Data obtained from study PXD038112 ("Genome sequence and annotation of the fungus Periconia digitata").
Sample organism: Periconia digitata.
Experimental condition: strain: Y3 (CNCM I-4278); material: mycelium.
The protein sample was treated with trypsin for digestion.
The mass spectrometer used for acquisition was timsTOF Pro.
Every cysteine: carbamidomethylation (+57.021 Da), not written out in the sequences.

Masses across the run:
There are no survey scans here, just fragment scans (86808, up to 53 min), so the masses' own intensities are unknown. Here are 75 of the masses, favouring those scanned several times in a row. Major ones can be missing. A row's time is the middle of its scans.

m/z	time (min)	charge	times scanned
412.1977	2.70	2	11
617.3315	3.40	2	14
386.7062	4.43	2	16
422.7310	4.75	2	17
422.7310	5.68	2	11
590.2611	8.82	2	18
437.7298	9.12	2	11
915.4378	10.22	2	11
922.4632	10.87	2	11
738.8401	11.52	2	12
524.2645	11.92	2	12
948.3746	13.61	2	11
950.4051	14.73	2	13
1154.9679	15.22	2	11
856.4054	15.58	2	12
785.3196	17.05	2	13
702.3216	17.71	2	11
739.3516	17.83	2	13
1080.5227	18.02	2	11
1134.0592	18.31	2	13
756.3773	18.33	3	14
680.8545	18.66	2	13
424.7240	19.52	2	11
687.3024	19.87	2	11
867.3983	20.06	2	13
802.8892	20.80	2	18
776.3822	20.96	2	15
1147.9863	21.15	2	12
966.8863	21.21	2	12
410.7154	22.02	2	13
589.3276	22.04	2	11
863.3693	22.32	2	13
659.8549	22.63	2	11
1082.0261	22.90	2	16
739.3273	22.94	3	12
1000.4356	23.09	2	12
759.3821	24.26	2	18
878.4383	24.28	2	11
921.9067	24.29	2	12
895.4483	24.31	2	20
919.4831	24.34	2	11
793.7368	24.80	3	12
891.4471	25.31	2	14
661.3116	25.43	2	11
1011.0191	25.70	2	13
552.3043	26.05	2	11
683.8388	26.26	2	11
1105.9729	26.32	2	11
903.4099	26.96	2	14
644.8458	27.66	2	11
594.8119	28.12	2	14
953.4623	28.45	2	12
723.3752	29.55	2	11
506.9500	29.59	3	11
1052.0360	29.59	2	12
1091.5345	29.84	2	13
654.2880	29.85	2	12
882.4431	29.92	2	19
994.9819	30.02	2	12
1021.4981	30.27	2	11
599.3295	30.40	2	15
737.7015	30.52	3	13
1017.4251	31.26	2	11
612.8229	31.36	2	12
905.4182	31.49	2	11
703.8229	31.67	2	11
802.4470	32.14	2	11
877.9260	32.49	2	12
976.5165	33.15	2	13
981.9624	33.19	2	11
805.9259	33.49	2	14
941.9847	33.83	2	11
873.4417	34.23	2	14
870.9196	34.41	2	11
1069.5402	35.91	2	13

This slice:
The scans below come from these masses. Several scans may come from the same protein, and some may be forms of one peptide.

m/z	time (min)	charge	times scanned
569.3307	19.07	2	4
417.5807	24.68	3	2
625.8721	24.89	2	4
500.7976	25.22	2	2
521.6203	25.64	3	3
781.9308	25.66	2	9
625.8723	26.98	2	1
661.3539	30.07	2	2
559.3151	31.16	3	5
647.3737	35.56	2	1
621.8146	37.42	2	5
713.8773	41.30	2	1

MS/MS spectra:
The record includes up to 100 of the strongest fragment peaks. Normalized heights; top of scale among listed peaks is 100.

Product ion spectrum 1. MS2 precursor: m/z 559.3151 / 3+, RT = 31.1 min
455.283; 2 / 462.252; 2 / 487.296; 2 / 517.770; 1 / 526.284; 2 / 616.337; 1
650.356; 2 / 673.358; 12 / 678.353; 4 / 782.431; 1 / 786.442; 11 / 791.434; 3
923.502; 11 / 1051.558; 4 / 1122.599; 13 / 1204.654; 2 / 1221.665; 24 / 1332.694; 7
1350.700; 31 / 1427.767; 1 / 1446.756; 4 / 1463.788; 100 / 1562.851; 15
Identified fragments:
487.296  y4+
616.337  y5+ +E
673.358  y6+ +G
786.442  y7+ +L
923.502  y8+ +H
462.252  y8++
1051.558  y9+ +Q
526.284  y9++
1122.599  y10+ +A
1221.665  y11+ +V
1350.700  y12+ +E
1463.788  y13+ +L
1562.851  y14+ +V
455.283  b4+
517.770  y9-NH3++
1332.694  y12-H2O+
1446.756  y13-NH3+
Best match: LVLEVAQHLGENVVR, probability 99%
From: ATP synthase subunit beta (PDIGIT_LOCUS4140, A0A9W4U8R2)

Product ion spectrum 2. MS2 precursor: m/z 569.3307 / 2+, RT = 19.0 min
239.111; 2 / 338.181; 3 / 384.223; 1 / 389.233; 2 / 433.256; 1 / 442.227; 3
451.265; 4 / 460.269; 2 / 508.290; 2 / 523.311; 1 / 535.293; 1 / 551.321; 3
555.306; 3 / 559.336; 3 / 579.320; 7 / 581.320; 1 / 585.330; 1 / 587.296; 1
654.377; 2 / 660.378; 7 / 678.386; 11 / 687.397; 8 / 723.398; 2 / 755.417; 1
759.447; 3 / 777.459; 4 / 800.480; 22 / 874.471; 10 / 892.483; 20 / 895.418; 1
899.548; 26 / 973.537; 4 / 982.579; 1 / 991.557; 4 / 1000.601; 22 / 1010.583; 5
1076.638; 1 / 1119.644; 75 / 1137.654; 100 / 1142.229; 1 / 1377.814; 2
Identified fragments:
460.269  y4+
559.336  y5+ +V
687.397  y7+ +GA
800.480  y8+ +I
899.548  y9+ +V
1000.601  y10+ +T
239.111  b2+ +HT
338.181  b3+ +V
451.265  b4+ +I
508.290  b5+ +G
579.320  b6+ +A
678.386  b7+ +V
777.459  b8+ +V
389.233  b8++
892.483  b9+ +D
991.557  b10+ +V
982.579  y10-H2O+
433.256  b4-H2O+
660.378  b7-H2O+
759.447  b8-H2O+
874.471  b9-H2O+
973.537  b10-H2O+
1137.654  precursor+
Best match: HTVIGAVVDVK, probability 99%
From: ATP synthase subunit beta (PDIGIT_LOCUS4140, A0A9W4U8R2)

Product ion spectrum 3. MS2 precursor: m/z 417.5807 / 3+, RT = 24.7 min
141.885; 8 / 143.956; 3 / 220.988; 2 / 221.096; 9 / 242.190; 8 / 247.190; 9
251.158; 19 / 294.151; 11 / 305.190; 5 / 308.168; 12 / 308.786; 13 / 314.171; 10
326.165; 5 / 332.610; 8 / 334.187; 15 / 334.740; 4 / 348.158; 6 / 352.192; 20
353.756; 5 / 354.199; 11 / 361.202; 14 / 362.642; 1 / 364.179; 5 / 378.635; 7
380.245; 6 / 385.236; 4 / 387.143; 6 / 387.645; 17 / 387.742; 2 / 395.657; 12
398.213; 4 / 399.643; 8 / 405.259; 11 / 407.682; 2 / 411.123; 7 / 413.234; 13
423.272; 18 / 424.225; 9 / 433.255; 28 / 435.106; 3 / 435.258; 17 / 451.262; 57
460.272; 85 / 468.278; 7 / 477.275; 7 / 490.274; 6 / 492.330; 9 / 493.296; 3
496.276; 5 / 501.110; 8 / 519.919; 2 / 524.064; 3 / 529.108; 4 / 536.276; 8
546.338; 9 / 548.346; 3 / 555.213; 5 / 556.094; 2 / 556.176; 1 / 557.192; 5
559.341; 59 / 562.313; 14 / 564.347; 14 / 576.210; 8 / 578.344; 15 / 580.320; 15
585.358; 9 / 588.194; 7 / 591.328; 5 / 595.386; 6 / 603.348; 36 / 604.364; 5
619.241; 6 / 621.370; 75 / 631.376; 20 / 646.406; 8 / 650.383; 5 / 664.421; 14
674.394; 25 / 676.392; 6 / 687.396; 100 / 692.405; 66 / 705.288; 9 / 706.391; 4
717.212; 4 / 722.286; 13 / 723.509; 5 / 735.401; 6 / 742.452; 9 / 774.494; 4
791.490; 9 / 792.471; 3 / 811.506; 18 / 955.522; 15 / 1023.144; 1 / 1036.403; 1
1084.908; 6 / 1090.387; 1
Against scan 2, the neutral mass is about 113.07 Da heavier. Recurring here: scan 2's y4+, y5+ and y7+. Shifted by that mass: that scan's b2+ to 352.192 (b3+ here), b3+ to 451.262 (b4+ here), b4+ to 564.347 (b5+ here), b5+ to 621.370 (b6+ here), b6+ to 692.405 (b7+ here).
Identified fragments:
361.202  y3+ +DVK
460.272  y4+ +V
559.341  y5+ +V
687.396  y7+ +GA
352.192  b3+ +IHT
451.262  b4+ +V
564.347  b5+ +I
621.370  b6+ +G
692.405  b7+ +A
334.187  b3-H2O+
433.255  b4-H2O+
546.338  b5-H2O+
603.348  b6-H2O+
674.394  b7-H2O+
314.171  int(VVD)
413.234  int(VVDV)
Best match: IHTVIGAVVDVK, probability 98%
From: ATP synthase subunit beta (PDIGIT_LOCUS4140, A0A9W4U8R2)

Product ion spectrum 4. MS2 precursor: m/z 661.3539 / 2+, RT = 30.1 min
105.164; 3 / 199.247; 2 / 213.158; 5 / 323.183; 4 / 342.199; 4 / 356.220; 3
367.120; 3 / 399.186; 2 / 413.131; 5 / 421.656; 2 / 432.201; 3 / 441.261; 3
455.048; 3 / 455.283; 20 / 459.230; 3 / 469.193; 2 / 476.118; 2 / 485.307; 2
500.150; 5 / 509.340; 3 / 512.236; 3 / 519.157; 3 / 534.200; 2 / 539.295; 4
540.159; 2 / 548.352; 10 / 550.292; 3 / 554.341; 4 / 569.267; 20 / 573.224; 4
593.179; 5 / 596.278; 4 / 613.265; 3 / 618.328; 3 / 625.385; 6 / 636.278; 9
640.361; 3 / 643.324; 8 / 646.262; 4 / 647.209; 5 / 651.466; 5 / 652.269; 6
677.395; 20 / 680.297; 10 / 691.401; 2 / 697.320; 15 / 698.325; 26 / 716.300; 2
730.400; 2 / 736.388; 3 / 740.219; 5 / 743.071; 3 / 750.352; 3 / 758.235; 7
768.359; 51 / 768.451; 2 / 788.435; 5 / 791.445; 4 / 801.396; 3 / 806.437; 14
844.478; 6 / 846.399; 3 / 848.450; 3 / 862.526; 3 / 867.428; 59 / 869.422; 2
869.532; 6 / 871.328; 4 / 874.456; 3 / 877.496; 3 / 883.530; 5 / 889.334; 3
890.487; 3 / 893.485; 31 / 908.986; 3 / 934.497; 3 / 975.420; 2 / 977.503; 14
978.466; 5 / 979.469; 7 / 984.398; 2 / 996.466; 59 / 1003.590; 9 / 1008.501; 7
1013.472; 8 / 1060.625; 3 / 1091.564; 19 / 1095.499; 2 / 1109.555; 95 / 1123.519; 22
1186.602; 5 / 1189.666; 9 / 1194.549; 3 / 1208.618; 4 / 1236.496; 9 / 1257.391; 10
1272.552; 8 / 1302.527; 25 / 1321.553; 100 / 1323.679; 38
Relative to scan 1, this peptide measures about 354.23 Da lighter. Recurring here: that scan's b4+. Moved by the same mass: that scan's y7+ to 432.201 (y4+ here), y8+ to 569.267 (y5+ here), y9+ to 697.320 (y6+ here), y10+ to 768.359 (y7+ here), y11+ to 867.428 (y8+ here).
Identified fragments:
432.201  y4+
569.267  y5+ +H
697.320  y6+ +Q
768.359  y7+ +A
867.428  y8+ +V
996.466  y9+ +E
1109.555  y10+ +L
1208.618  y11+ +V
213.158  b2+ +LV
455.283  b4+ +LE
554.341  b5+ +V
625.385  b6+ +A
890.487  b8+ +QH
1003.590  b9+ +L
1060.625  b10+ +G
1189.666  b11+ +E
680.297  y6-NH3+
750.352  y7-H2O+
978.466  y9-H2O+
342.199  int(VLE)
Best match: LVLEVAQHLGEN, probability 99%
From: ATP synthase subunit beta (PDIGIT_LOCUS4140, A0A9W4U8R2)

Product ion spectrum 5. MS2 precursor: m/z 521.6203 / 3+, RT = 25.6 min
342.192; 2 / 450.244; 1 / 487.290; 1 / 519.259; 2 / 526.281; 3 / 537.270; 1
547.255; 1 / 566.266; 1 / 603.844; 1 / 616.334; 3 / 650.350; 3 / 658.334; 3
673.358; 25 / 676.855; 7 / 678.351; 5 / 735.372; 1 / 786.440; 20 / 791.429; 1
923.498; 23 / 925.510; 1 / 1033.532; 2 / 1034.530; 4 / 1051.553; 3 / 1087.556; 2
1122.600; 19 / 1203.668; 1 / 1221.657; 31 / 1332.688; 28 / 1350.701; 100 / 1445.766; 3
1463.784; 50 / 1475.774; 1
Relative to scan 1, this peptide measures about 113.08 Da lighter. Shared peaks include scan 1's y7+, y8+, y9+, y9++, y10+, y11+, y12+ and y13+.
Identified fragments:
487.290  y4+
616.334  y5+ +E
673.358  y6+ +G
786.440  y7+ +L
923.498  y8+ +H
1051.553  y9+ +Q
526.281  y9++
1122.600  y10+ +A
1221.657  y11+ +V
1350.701  y12+ +E
1463.784  y13+ +L
1034.530  y9-NH3+
1332.688  y12-H2O+
1445.766  y13-H2O+
450.244  int(AQHL)
Best match: VLEVAQHLGENVVR, probability 99%
From: ATP synthase subunit beta (PDIGIT_LOCUS4140, A0A9W4U8R2)

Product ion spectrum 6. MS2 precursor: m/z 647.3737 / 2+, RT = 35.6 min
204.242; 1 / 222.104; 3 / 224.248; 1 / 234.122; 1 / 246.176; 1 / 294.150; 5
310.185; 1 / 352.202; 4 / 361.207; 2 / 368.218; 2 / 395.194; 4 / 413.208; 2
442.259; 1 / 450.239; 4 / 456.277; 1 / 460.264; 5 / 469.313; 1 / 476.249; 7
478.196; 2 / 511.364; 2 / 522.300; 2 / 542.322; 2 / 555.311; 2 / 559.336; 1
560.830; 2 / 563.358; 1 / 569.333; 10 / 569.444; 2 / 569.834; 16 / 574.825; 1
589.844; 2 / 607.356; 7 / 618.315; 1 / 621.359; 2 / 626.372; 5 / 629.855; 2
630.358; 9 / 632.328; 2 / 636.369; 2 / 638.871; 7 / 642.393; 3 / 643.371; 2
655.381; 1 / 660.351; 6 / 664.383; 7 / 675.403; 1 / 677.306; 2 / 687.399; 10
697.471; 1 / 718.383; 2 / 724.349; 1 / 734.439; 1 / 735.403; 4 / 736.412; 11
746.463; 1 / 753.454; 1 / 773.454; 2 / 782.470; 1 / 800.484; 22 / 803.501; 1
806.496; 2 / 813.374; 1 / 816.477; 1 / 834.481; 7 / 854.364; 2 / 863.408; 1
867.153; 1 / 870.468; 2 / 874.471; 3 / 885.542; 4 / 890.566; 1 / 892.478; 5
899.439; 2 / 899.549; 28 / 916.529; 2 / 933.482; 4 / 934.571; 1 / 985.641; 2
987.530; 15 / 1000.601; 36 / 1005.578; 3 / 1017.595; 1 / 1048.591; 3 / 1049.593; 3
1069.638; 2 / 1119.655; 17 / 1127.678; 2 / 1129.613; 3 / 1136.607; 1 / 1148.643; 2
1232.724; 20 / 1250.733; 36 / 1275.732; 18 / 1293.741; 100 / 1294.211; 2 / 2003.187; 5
Against scan 3, this peptide measures about 43.01 Da heavier. Shared peaks include scan 3's y3+, y5+ and y7+. Moved by the same mass: scan 3's b5+ to 607.356, b6+ to 664.383, b7+ to 735.403.
Identified fragments:
361.207  y3+ +DVK
559.336  y5+ +VV
687.399  y7+ +GA
800.484  y8+ +I
899.549  y9+ +V
1000.601  y10+ +T
569.333  y11++ +H
607.356  b5+
664.383  b6+ +G
735.403  b7+ +A
368.218  b7++
834.481  b8+ +V
1048.591  b10+ +VD
442.259  y4-H2O+
542.322  y5-NH3+
782.470  y8-H2O+
1119.655  y11-H2O+
560.830  y11-NH3++
816.477  b8-H2O+
638.871  precursor-NH3++
1293.741  precursor+
1049.593  b10+ isotope
Best match: (carb)-IHTVIGAVVDVK, probability 80% or none of these, probability 20%
From: ATP synthase subunit beta (PDIGIT_LOCUS4140, A0A9W4U8R2), if the peptide is right

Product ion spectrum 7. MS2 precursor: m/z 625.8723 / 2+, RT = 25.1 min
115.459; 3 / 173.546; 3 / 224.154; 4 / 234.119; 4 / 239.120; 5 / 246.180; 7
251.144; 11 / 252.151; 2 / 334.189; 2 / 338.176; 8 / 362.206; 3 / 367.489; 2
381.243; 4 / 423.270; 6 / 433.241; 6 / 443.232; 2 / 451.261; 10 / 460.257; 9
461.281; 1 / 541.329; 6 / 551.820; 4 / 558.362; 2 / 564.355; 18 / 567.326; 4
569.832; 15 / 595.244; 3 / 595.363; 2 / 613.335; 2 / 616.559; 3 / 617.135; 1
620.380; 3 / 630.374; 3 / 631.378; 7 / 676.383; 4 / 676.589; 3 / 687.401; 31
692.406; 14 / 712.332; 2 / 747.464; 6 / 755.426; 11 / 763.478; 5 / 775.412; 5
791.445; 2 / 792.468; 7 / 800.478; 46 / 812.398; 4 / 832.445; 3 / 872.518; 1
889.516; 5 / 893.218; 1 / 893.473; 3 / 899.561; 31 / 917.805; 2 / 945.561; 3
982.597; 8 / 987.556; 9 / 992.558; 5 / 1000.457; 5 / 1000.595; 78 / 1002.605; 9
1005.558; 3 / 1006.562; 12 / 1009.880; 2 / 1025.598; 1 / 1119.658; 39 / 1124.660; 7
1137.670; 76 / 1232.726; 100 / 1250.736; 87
Same neutral mass as scan 3, at another charge and at about the same time. Shared peaks include scan 3's b4+, b5+, b7+ and y7+.
Identified fragments:
246.180  y2+ +VK
630.374  y6+
687.401  y7+ +G
800.478  y8+ +I
899.561  y9+ +V
1000.595  y10+ +T
1137.670  y11+ +H
451.261  b4+
564.355  b5+ +I
692.406  b7+ +GA
1005.558  b10+ +VVD
541.329  y5-H2O+
982.597  y10-H2O+
1119.658  y11-H2O+
334.189  b3-H2O+
872.518  b9-H2O+
987.556  b10-H2O+
423.270  a4+
1250.736  precursor+
Best match: IHTVIGAVVDVK, probability 99%
From: ATP synthase subunit beta (PDIGIT_LOCUS4140, A0A9W4U8R2)

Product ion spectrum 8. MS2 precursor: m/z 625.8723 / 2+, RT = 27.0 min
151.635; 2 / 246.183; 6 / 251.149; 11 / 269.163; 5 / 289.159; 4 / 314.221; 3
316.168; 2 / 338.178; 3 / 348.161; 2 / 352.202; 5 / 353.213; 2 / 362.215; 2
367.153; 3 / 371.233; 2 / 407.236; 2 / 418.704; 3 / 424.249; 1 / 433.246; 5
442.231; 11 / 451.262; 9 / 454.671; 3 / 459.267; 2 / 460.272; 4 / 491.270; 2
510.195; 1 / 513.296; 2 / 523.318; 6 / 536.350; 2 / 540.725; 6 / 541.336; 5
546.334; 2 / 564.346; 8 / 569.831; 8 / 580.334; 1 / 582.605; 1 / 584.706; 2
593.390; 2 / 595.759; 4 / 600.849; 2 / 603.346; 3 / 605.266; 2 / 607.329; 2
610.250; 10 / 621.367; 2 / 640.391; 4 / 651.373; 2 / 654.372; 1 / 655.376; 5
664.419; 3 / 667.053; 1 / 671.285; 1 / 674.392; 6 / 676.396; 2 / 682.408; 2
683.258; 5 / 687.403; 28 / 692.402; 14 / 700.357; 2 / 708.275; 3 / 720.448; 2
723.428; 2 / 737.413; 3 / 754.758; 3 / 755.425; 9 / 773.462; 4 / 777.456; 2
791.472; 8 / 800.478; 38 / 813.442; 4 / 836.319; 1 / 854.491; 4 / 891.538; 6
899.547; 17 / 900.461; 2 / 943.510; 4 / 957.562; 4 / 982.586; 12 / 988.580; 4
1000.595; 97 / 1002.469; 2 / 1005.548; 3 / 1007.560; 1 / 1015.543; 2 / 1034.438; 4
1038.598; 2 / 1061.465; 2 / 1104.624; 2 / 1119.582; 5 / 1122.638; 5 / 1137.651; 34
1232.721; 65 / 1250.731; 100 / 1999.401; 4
Same precursor as scan 7, but 2 min later. The peaks in common include that scan's b4+, b5+, b7+, y7+, y8+, y9+, y10+ and y11+.
Identified fragments:
460.272  y4+
687.403  y7+ +GAV
800.478  y8+ +I
899.547  y9+ +V
1000.595  y10+ +T
1137.651  y11+ +H
251.149  b2+ +IH
451.262  b4+ +TV
564.346  b5+ +I
621.367  b6+ +G
692.402  b7+ +A
791.472  b8+ +V
1104.624  b11+ +VDV
982.586  y10-H2O+
546.334  b5-H2O+
674.392  b7-H2O+
773.462  b8-H2O+
536.350  a5+
1250.731  precursor+
338.178  int(HTV)
Best match: IHTVIGAVVDVK, probability 99%
From: ATP synthase subunit beta (PDIGIT_LOCUS4140, A0A9W4U8R2)

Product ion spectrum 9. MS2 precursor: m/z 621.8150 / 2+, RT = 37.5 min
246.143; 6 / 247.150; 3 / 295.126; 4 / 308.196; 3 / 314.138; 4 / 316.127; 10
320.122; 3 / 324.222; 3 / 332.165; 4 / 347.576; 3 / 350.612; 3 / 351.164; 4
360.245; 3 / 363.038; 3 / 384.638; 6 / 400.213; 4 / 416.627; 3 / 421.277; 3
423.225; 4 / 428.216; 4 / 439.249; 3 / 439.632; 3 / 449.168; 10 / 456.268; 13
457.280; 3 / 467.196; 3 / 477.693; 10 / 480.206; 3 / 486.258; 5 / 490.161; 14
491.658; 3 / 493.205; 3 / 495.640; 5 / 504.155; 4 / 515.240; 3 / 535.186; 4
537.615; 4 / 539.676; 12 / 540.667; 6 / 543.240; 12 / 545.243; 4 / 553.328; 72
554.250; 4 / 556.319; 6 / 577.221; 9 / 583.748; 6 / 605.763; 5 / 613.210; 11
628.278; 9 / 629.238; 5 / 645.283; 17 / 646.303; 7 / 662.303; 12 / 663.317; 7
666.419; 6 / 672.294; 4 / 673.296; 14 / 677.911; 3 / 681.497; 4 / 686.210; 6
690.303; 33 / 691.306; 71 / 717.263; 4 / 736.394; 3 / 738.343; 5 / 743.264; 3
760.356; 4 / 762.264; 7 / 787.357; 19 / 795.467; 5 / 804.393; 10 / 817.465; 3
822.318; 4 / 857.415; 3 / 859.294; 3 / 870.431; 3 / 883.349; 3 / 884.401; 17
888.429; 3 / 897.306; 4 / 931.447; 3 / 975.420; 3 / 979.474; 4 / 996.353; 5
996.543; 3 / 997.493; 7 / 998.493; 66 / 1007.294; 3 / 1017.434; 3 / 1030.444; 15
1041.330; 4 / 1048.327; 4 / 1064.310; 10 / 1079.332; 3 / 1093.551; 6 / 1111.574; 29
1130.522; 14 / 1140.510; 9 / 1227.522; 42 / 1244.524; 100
Identified fragments:
246.143  y2+ +LN
553.328  y5+ +PPI
666.419  y6+ +L
320.122  b3+ +FDG
449.168  b4+ +E
577.221  b5+ +Q
690.303  b6+ +L
787.357  b7+ +P
884.401  b8+ +P
997.493  b9+ +I
439.249  y4-NH3+
672.294  b6-H2O+
979.474  b9-H2O+
1093.551  b10-NH3+
308.196  int(LPP)
421.277  int(LPPI)
Best match: FDGEQLPPILN, probability 99%
From: ATP synthase subunit beta (PDIGIT_LOCUS4140, A0A9W4U8R2)

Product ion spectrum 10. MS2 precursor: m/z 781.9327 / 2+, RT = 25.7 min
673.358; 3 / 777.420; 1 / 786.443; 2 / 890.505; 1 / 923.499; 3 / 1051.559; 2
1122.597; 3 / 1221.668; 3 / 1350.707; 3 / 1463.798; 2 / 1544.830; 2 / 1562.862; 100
Same neutral mass as scan 5, at another charge and at about the same time. Shared peaks include that scan's y6+, y7+, y8+, y9+, y10+, y11+, y12+ and y13+.
Identified fragments:
673.358  y6+
786.443  y7+ +L
923.499  y8+ +H
1051.559  y9+ +Q
1122.597  y10+ +A
1221.668  y11+ +V
1350.707  y12+ +E
1463.798  y13+ +L
777.420  b7+
890.505  b8+ +L
1562.862  precursor+
Best match: VLEVAQHLGENVVR, probability 99%
From: ATP synthase subunit beta (PDIGIT_LOCUS4140, A0A9W4U8R2)

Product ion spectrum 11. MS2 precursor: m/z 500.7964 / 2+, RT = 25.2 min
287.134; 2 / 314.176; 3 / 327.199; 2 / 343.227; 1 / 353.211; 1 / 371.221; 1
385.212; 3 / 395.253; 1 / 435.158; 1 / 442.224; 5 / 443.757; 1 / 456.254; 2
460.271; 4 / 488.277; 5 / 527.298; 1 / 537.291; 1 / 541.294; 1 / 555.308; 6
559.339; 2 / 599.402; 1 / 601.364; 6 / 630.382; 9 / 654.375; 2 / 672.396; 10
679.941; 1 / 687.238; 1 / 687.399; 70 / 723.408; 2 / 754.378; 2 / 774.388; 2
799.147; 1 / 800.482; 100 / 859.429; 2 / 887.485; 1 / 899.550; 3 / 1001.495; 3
Relative to scan 2, this peptide measures about 137.07 Da lighter. The peaks in common include that scan's y4+, y5+, y7+, y8+ and y9+. Moved by the same mass: that scan's b5+ to 371.221 (b4+ here).
Identified fragments:
460.271  y4+
559.339  y5+ +V
630.382  y6+ +A
687.399  y7+ +G
800.482  y8+ +I
899.550  y9+ +V
371.221  b4+
353.211  b4-H2O+
327.199  int(GAVV)
Best match: TVIGAVVDVK, probability 99%
From: ATP synthase subunit beta (PDIGIT_LOCUS4140, A0A9W4U8R2)

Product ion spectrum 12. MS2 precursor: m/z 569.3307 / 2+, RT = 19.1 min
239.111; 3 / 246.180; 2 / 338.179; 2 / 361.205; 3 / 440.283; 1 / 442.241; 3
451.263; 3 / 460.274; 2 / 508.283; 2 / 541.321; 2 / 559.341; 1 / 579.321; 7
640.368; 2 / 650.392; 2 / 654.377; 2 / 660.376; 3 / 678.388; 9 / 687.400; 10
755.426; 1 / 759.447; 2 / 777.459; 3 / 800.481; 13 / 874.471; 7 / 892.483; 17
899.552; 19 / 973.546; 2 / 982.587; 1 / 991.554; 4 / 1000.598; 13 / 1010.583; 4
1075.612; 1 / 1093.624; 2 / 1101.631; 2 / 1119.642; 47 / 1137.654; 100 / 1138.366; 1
The same precursor as scan 2 and at about the same time. The peaks in common include that scan's b9+, b10+, y4+, y5+, y7+, y8+, y9+ and y10+.
Identified fragments:
246.180  y2+ +VK
361.205  y3+ +D
460.274  y4+ +V
559.341  y5+ +V
687.400  y7+ +GA
800.481  y8+ +I
899.552  y9+ +V
1000.598  y10+ +T
239.111  b2+ +HT
338.179  b3+ +V
451.263  b4+ +I
508.283  b5+ +G
579.321  b6+ +A
678.388  b7+ +V
777.459  b8+ +V
892.483  b9+ +D
991.554  b10+ +V
982.587  y10-H2O+
660.376  b7-H2O+
759.447  b8-H2O+
874.471  b9-H2O+
973.546  b10-H2O+
650.392  a7+
1137.654  precursor+
Best match: HTVIGAVVDVK, probability 99%
From: ATP synthase subunit beta (PDIGIT_LOCUS4140, A0A9W4U8R2)

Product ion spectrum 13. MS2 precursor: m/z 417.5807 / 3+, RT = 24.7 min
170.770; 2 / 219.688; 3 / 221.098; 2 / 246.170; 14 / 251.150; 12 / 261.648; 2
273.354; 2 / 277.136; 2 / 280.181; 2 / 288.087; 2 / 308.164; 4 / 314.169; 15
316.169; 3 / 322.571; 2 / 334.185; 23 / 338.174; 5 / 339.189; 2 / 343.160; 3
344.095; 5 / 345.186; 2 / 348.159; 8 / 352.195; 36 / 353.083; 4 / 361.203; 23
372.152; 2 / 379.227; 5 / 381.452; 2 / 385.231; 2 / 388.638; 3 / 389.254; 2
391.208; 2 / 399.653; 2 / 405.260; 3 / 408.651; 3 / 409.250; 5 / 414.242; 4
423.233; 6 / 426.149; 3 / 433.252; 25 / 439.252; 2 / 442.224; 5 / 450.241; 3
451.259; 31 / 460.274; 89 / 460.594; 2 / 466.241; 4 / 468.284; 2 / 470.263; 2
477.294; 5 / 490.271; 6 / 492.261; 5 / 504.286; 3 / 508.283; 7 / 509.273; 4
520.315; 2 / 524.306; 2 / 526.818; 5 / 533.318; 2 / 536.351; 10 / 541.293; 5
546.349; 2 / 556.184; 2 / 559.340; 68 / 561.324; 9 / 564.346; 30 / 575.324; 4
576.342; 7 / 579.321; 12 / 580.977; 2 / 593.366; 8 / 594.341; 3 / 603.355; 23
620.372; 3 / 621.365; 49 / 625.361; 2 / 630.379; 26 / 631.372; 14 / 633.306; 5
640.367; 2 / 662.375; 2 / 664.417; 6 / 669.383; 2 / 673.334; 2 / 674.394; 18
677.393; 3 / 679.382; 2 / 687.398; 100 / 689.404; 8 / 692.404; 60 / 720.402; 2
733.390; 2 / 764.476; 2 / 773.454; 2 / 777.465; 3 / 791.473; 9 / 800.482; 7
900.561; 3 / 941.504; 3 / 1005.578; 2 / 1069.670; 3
The same precursor as scan 3 and at about the same time. The peaks in common include that scan's b4+, b5+, b6+, b7+, y3+, y4+, y5+ and y7+.
Identified fragments:
361.203  y3+ +DVK
460.274  y4+ +V
559.340  y5+ +V
630.379  y6+ +A
687.398  y7+ +G
800.482  y8+ +I
251.150  b2+ +IH
352.195  b3+ +T
451.259  b4+ +V
564.346  b5+ +I
621.365  b6+ +G
692.404  b7+ +A
791.473  b8+ +V
669.383  y7-H2O+
334.185  b3-H2O+
433.252  b4-H2O+
603.355  b6-H2O+
674.394  b7-H2O+
773.454  b8-H2O+
536.351  a5+
314.169  int(VVD)
Best match: IHTVIGAVVDVK, probability 98%
From: ATP synthase subunit beta (PDIGIT_LOCUS4140, A0A9W4U8R2)

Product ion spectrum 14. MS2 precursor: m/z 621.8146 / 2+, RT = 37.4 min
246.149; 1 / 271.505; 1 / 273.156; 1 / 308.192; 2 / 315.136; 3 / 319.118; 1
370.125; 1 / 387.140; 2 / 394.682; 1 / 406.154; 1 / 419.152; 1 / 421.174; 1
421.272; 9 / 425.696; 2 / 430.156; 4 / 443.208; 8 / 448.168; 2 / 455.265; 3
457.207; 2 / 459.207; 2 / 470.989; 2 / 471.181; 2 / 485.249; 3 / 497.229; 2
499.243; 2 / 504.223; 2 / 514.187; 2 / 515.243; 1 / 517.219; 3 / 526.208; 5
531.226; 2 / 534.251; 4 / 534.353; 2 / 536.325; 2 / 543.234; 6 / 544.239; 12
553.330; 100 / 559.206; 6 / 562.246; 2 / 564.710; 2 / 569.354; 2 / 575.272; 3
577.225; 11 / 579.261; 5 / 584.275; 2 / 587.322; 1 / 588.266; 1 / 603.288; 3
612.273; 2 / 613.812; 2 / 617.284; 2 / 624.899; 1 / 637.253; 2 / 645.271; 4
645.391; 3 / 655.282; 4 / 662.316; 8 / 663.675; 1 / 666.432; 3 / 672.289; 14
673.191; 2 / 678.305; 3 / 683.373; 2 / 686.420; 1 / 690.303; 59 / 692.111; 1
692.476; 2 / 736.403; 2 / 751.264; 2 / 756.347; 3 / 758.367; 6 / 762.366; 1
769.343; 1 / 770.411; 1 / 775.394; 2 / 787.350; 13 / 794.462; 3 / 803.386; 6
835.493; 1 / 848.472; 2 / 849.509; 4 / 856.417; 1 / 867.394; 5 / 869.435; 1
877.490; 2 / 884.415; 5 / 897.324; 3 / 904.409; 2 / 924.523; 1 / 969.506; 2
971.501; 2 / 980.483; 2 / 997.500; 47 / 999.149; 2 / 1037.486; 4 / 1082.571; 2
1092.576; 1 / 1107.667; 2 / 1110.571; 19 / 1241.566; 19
The same precursor as scan 9 and at about the same time. Recurring here: that scan's b5+, b6+, b7+, b8+, b9+, y2+ and y5+.
Identified fragments:
246.149  y2+ +LN
553.330  y5+ +PPI
794.462  y7+ +QL
577.225  b5+
690.303  b6+ +L
787.350  b7+ +P
884.415  b8+ +P
997.500  b9+ +I
1110.571  b10+ +L
559.206  b5-H2O+
672.289  b6-H2O+
769.343  b7-H2O+
867.394  b8-NH3+
980.483  b9-NH3+
1092.576  b10-H2O+
856.417  a8+
308.192  int(LPP)
430.156  int(DGEQ)
Best match: FDGEQLPPILN, probability 98%
From: ATP synthase subunit beta (PDIGIT_LOCUS4140, A0A9W4U8R2)

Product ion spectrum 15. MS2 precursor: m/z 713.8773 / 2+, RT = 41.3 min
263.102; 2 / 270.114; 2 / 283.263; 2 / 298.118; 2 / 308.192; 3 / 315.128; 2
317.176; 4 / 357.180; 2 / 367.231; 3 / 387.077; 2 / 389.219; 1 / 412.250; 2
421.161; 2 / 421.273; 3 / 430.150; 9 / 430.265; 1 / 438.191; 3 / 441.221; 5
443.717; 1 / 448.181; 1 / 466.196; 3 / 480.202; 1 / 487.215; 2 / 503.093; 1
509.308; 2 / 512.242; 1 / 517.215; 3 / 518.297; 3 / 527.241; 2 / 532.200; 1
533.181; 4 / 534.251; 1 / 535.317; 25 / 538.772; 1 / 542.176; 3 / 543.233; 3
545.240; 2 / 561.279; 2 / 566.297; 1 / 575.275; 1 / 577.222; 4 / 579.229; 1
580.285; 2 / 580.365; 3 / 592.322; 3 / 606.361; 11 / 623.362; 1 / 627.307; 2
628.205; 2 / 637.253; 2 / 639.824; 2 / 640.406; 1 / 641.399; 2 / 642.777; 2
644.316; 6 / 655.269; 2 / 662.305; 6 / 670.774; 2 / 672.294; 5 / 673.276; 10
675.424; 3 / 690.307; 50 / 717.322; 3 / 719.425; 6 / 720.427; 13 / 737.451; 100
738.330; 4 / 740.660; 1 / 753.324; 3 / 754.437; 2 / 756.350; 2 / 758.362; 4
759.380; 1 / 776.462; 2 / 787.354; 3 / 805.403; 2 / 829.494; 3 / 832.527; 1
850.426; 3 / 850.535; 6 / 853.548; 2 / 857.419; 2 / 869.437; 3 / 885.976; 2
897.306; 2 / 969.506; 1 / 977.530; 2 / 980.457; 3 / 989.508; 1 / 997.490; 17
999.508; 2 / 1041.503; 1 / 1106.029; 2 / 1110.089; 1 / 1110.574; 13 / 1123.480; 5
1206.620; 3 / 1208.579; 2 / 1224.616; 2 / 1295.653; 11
Relative to scan 9, this peptide measures about 184.12 Da heavier. Shared peaks include scan 9's b5+, b6+, b7+ and b9+. Moved by the same mass: scan 9's y2+ to 430.265 (y4+ here), y5+ to 737.451 (y7+ here), y6+ to 850.535 (y8+ here).
Identified fragments:
317.176  y3+ +NAL
430.265  y4+ +L
640.406  y6+ +PI
737.451  y7+ +P
850.535  y8+ +L
263.102  b2+ +FD
577.222  b5+ +GEQ
690.307  b6+ +L
787.354  b7+ +P
997.490  b9+ +PI
1110.574  b10+ +L
1224.616  b11+ +N
1295.653  b12+ +A
412.250  y4-H2O+
623.362  y6-NH3+
720.427  y7-NH3+
672.294  b6-H2O+
673.276  b6-NH3+
980.457  b9-NH3+
1206.620  b11-H2O+
315.128  int(GEQ)
509.308  int(PILNA)
535.317  int(PPILN)
606.361  int(PPILNA)
Best match: FDGEQLPPILNAL, probability 99%
From: ATP synthase subunit beta (PDIGIT_LOCUS4140, A0A9W4U8R2)

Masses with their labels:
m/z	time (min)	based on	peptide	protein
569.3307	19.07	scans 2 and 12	HTVIGAVVDVK	ATP synthase subunit beta (A0A9W4U8R2)
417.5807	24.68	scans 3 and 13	IHTVIGAVVDVK	ATP synthase subunit beta (A0A9W4U8R2)
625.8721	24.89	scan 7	IHTVIGAVVDVK	ATP synthase subunit beta (A0A9W4U8R2)
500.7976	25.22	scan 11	TVIGAVVDVK	ATP synthase subunit beta (A0A9W4U8R2)
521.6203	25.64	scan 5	VLEVAQHLGENVVR	ATP synthase subunit beta (A0A9W4U8R2)
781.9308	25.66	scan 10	VLEVAQHLGENVVR	ATP synthase subunit beta (A0A9W4U8R2)
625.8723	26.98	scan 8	IHTVIGAVVDVK	ATP synthase subunit beta (A0A9W4U8R2)
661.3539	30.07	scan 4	LVLEVAQHLGEN	ATP synthase subunit beta (A0A9W4U8R2)
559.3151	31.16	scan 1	LVLEVAQHLGENVVR	ATP synthase subunit beta (A0A9W4U8R2)
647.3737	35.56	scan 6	(carb)-IHTVIGAVVDVK (uncertain)	ATP synthase subunit beta (A0A9W4U8R2), if the peptide is right
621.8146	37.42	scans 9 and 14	FDGEQLPPILN	ATP synthase subunit beta (A0A9W4U8R2)
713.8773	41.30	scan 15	FDGEQLPPILNAL	ATP synthase subunit beta (A0A9W4U8R2)

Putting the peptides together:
- Scans 1, 2, 3, 4, 5, 7, 8, 9, 10, 11, 12, 13, 14 and 15: 8 peptides of ATP synthase subunit beta (PDIGIT_LOCUS4140, A0A9W4U8R2). These scans cover residues 49-73 and 82-96 of its 516 residues. Scan 6 may belong here too.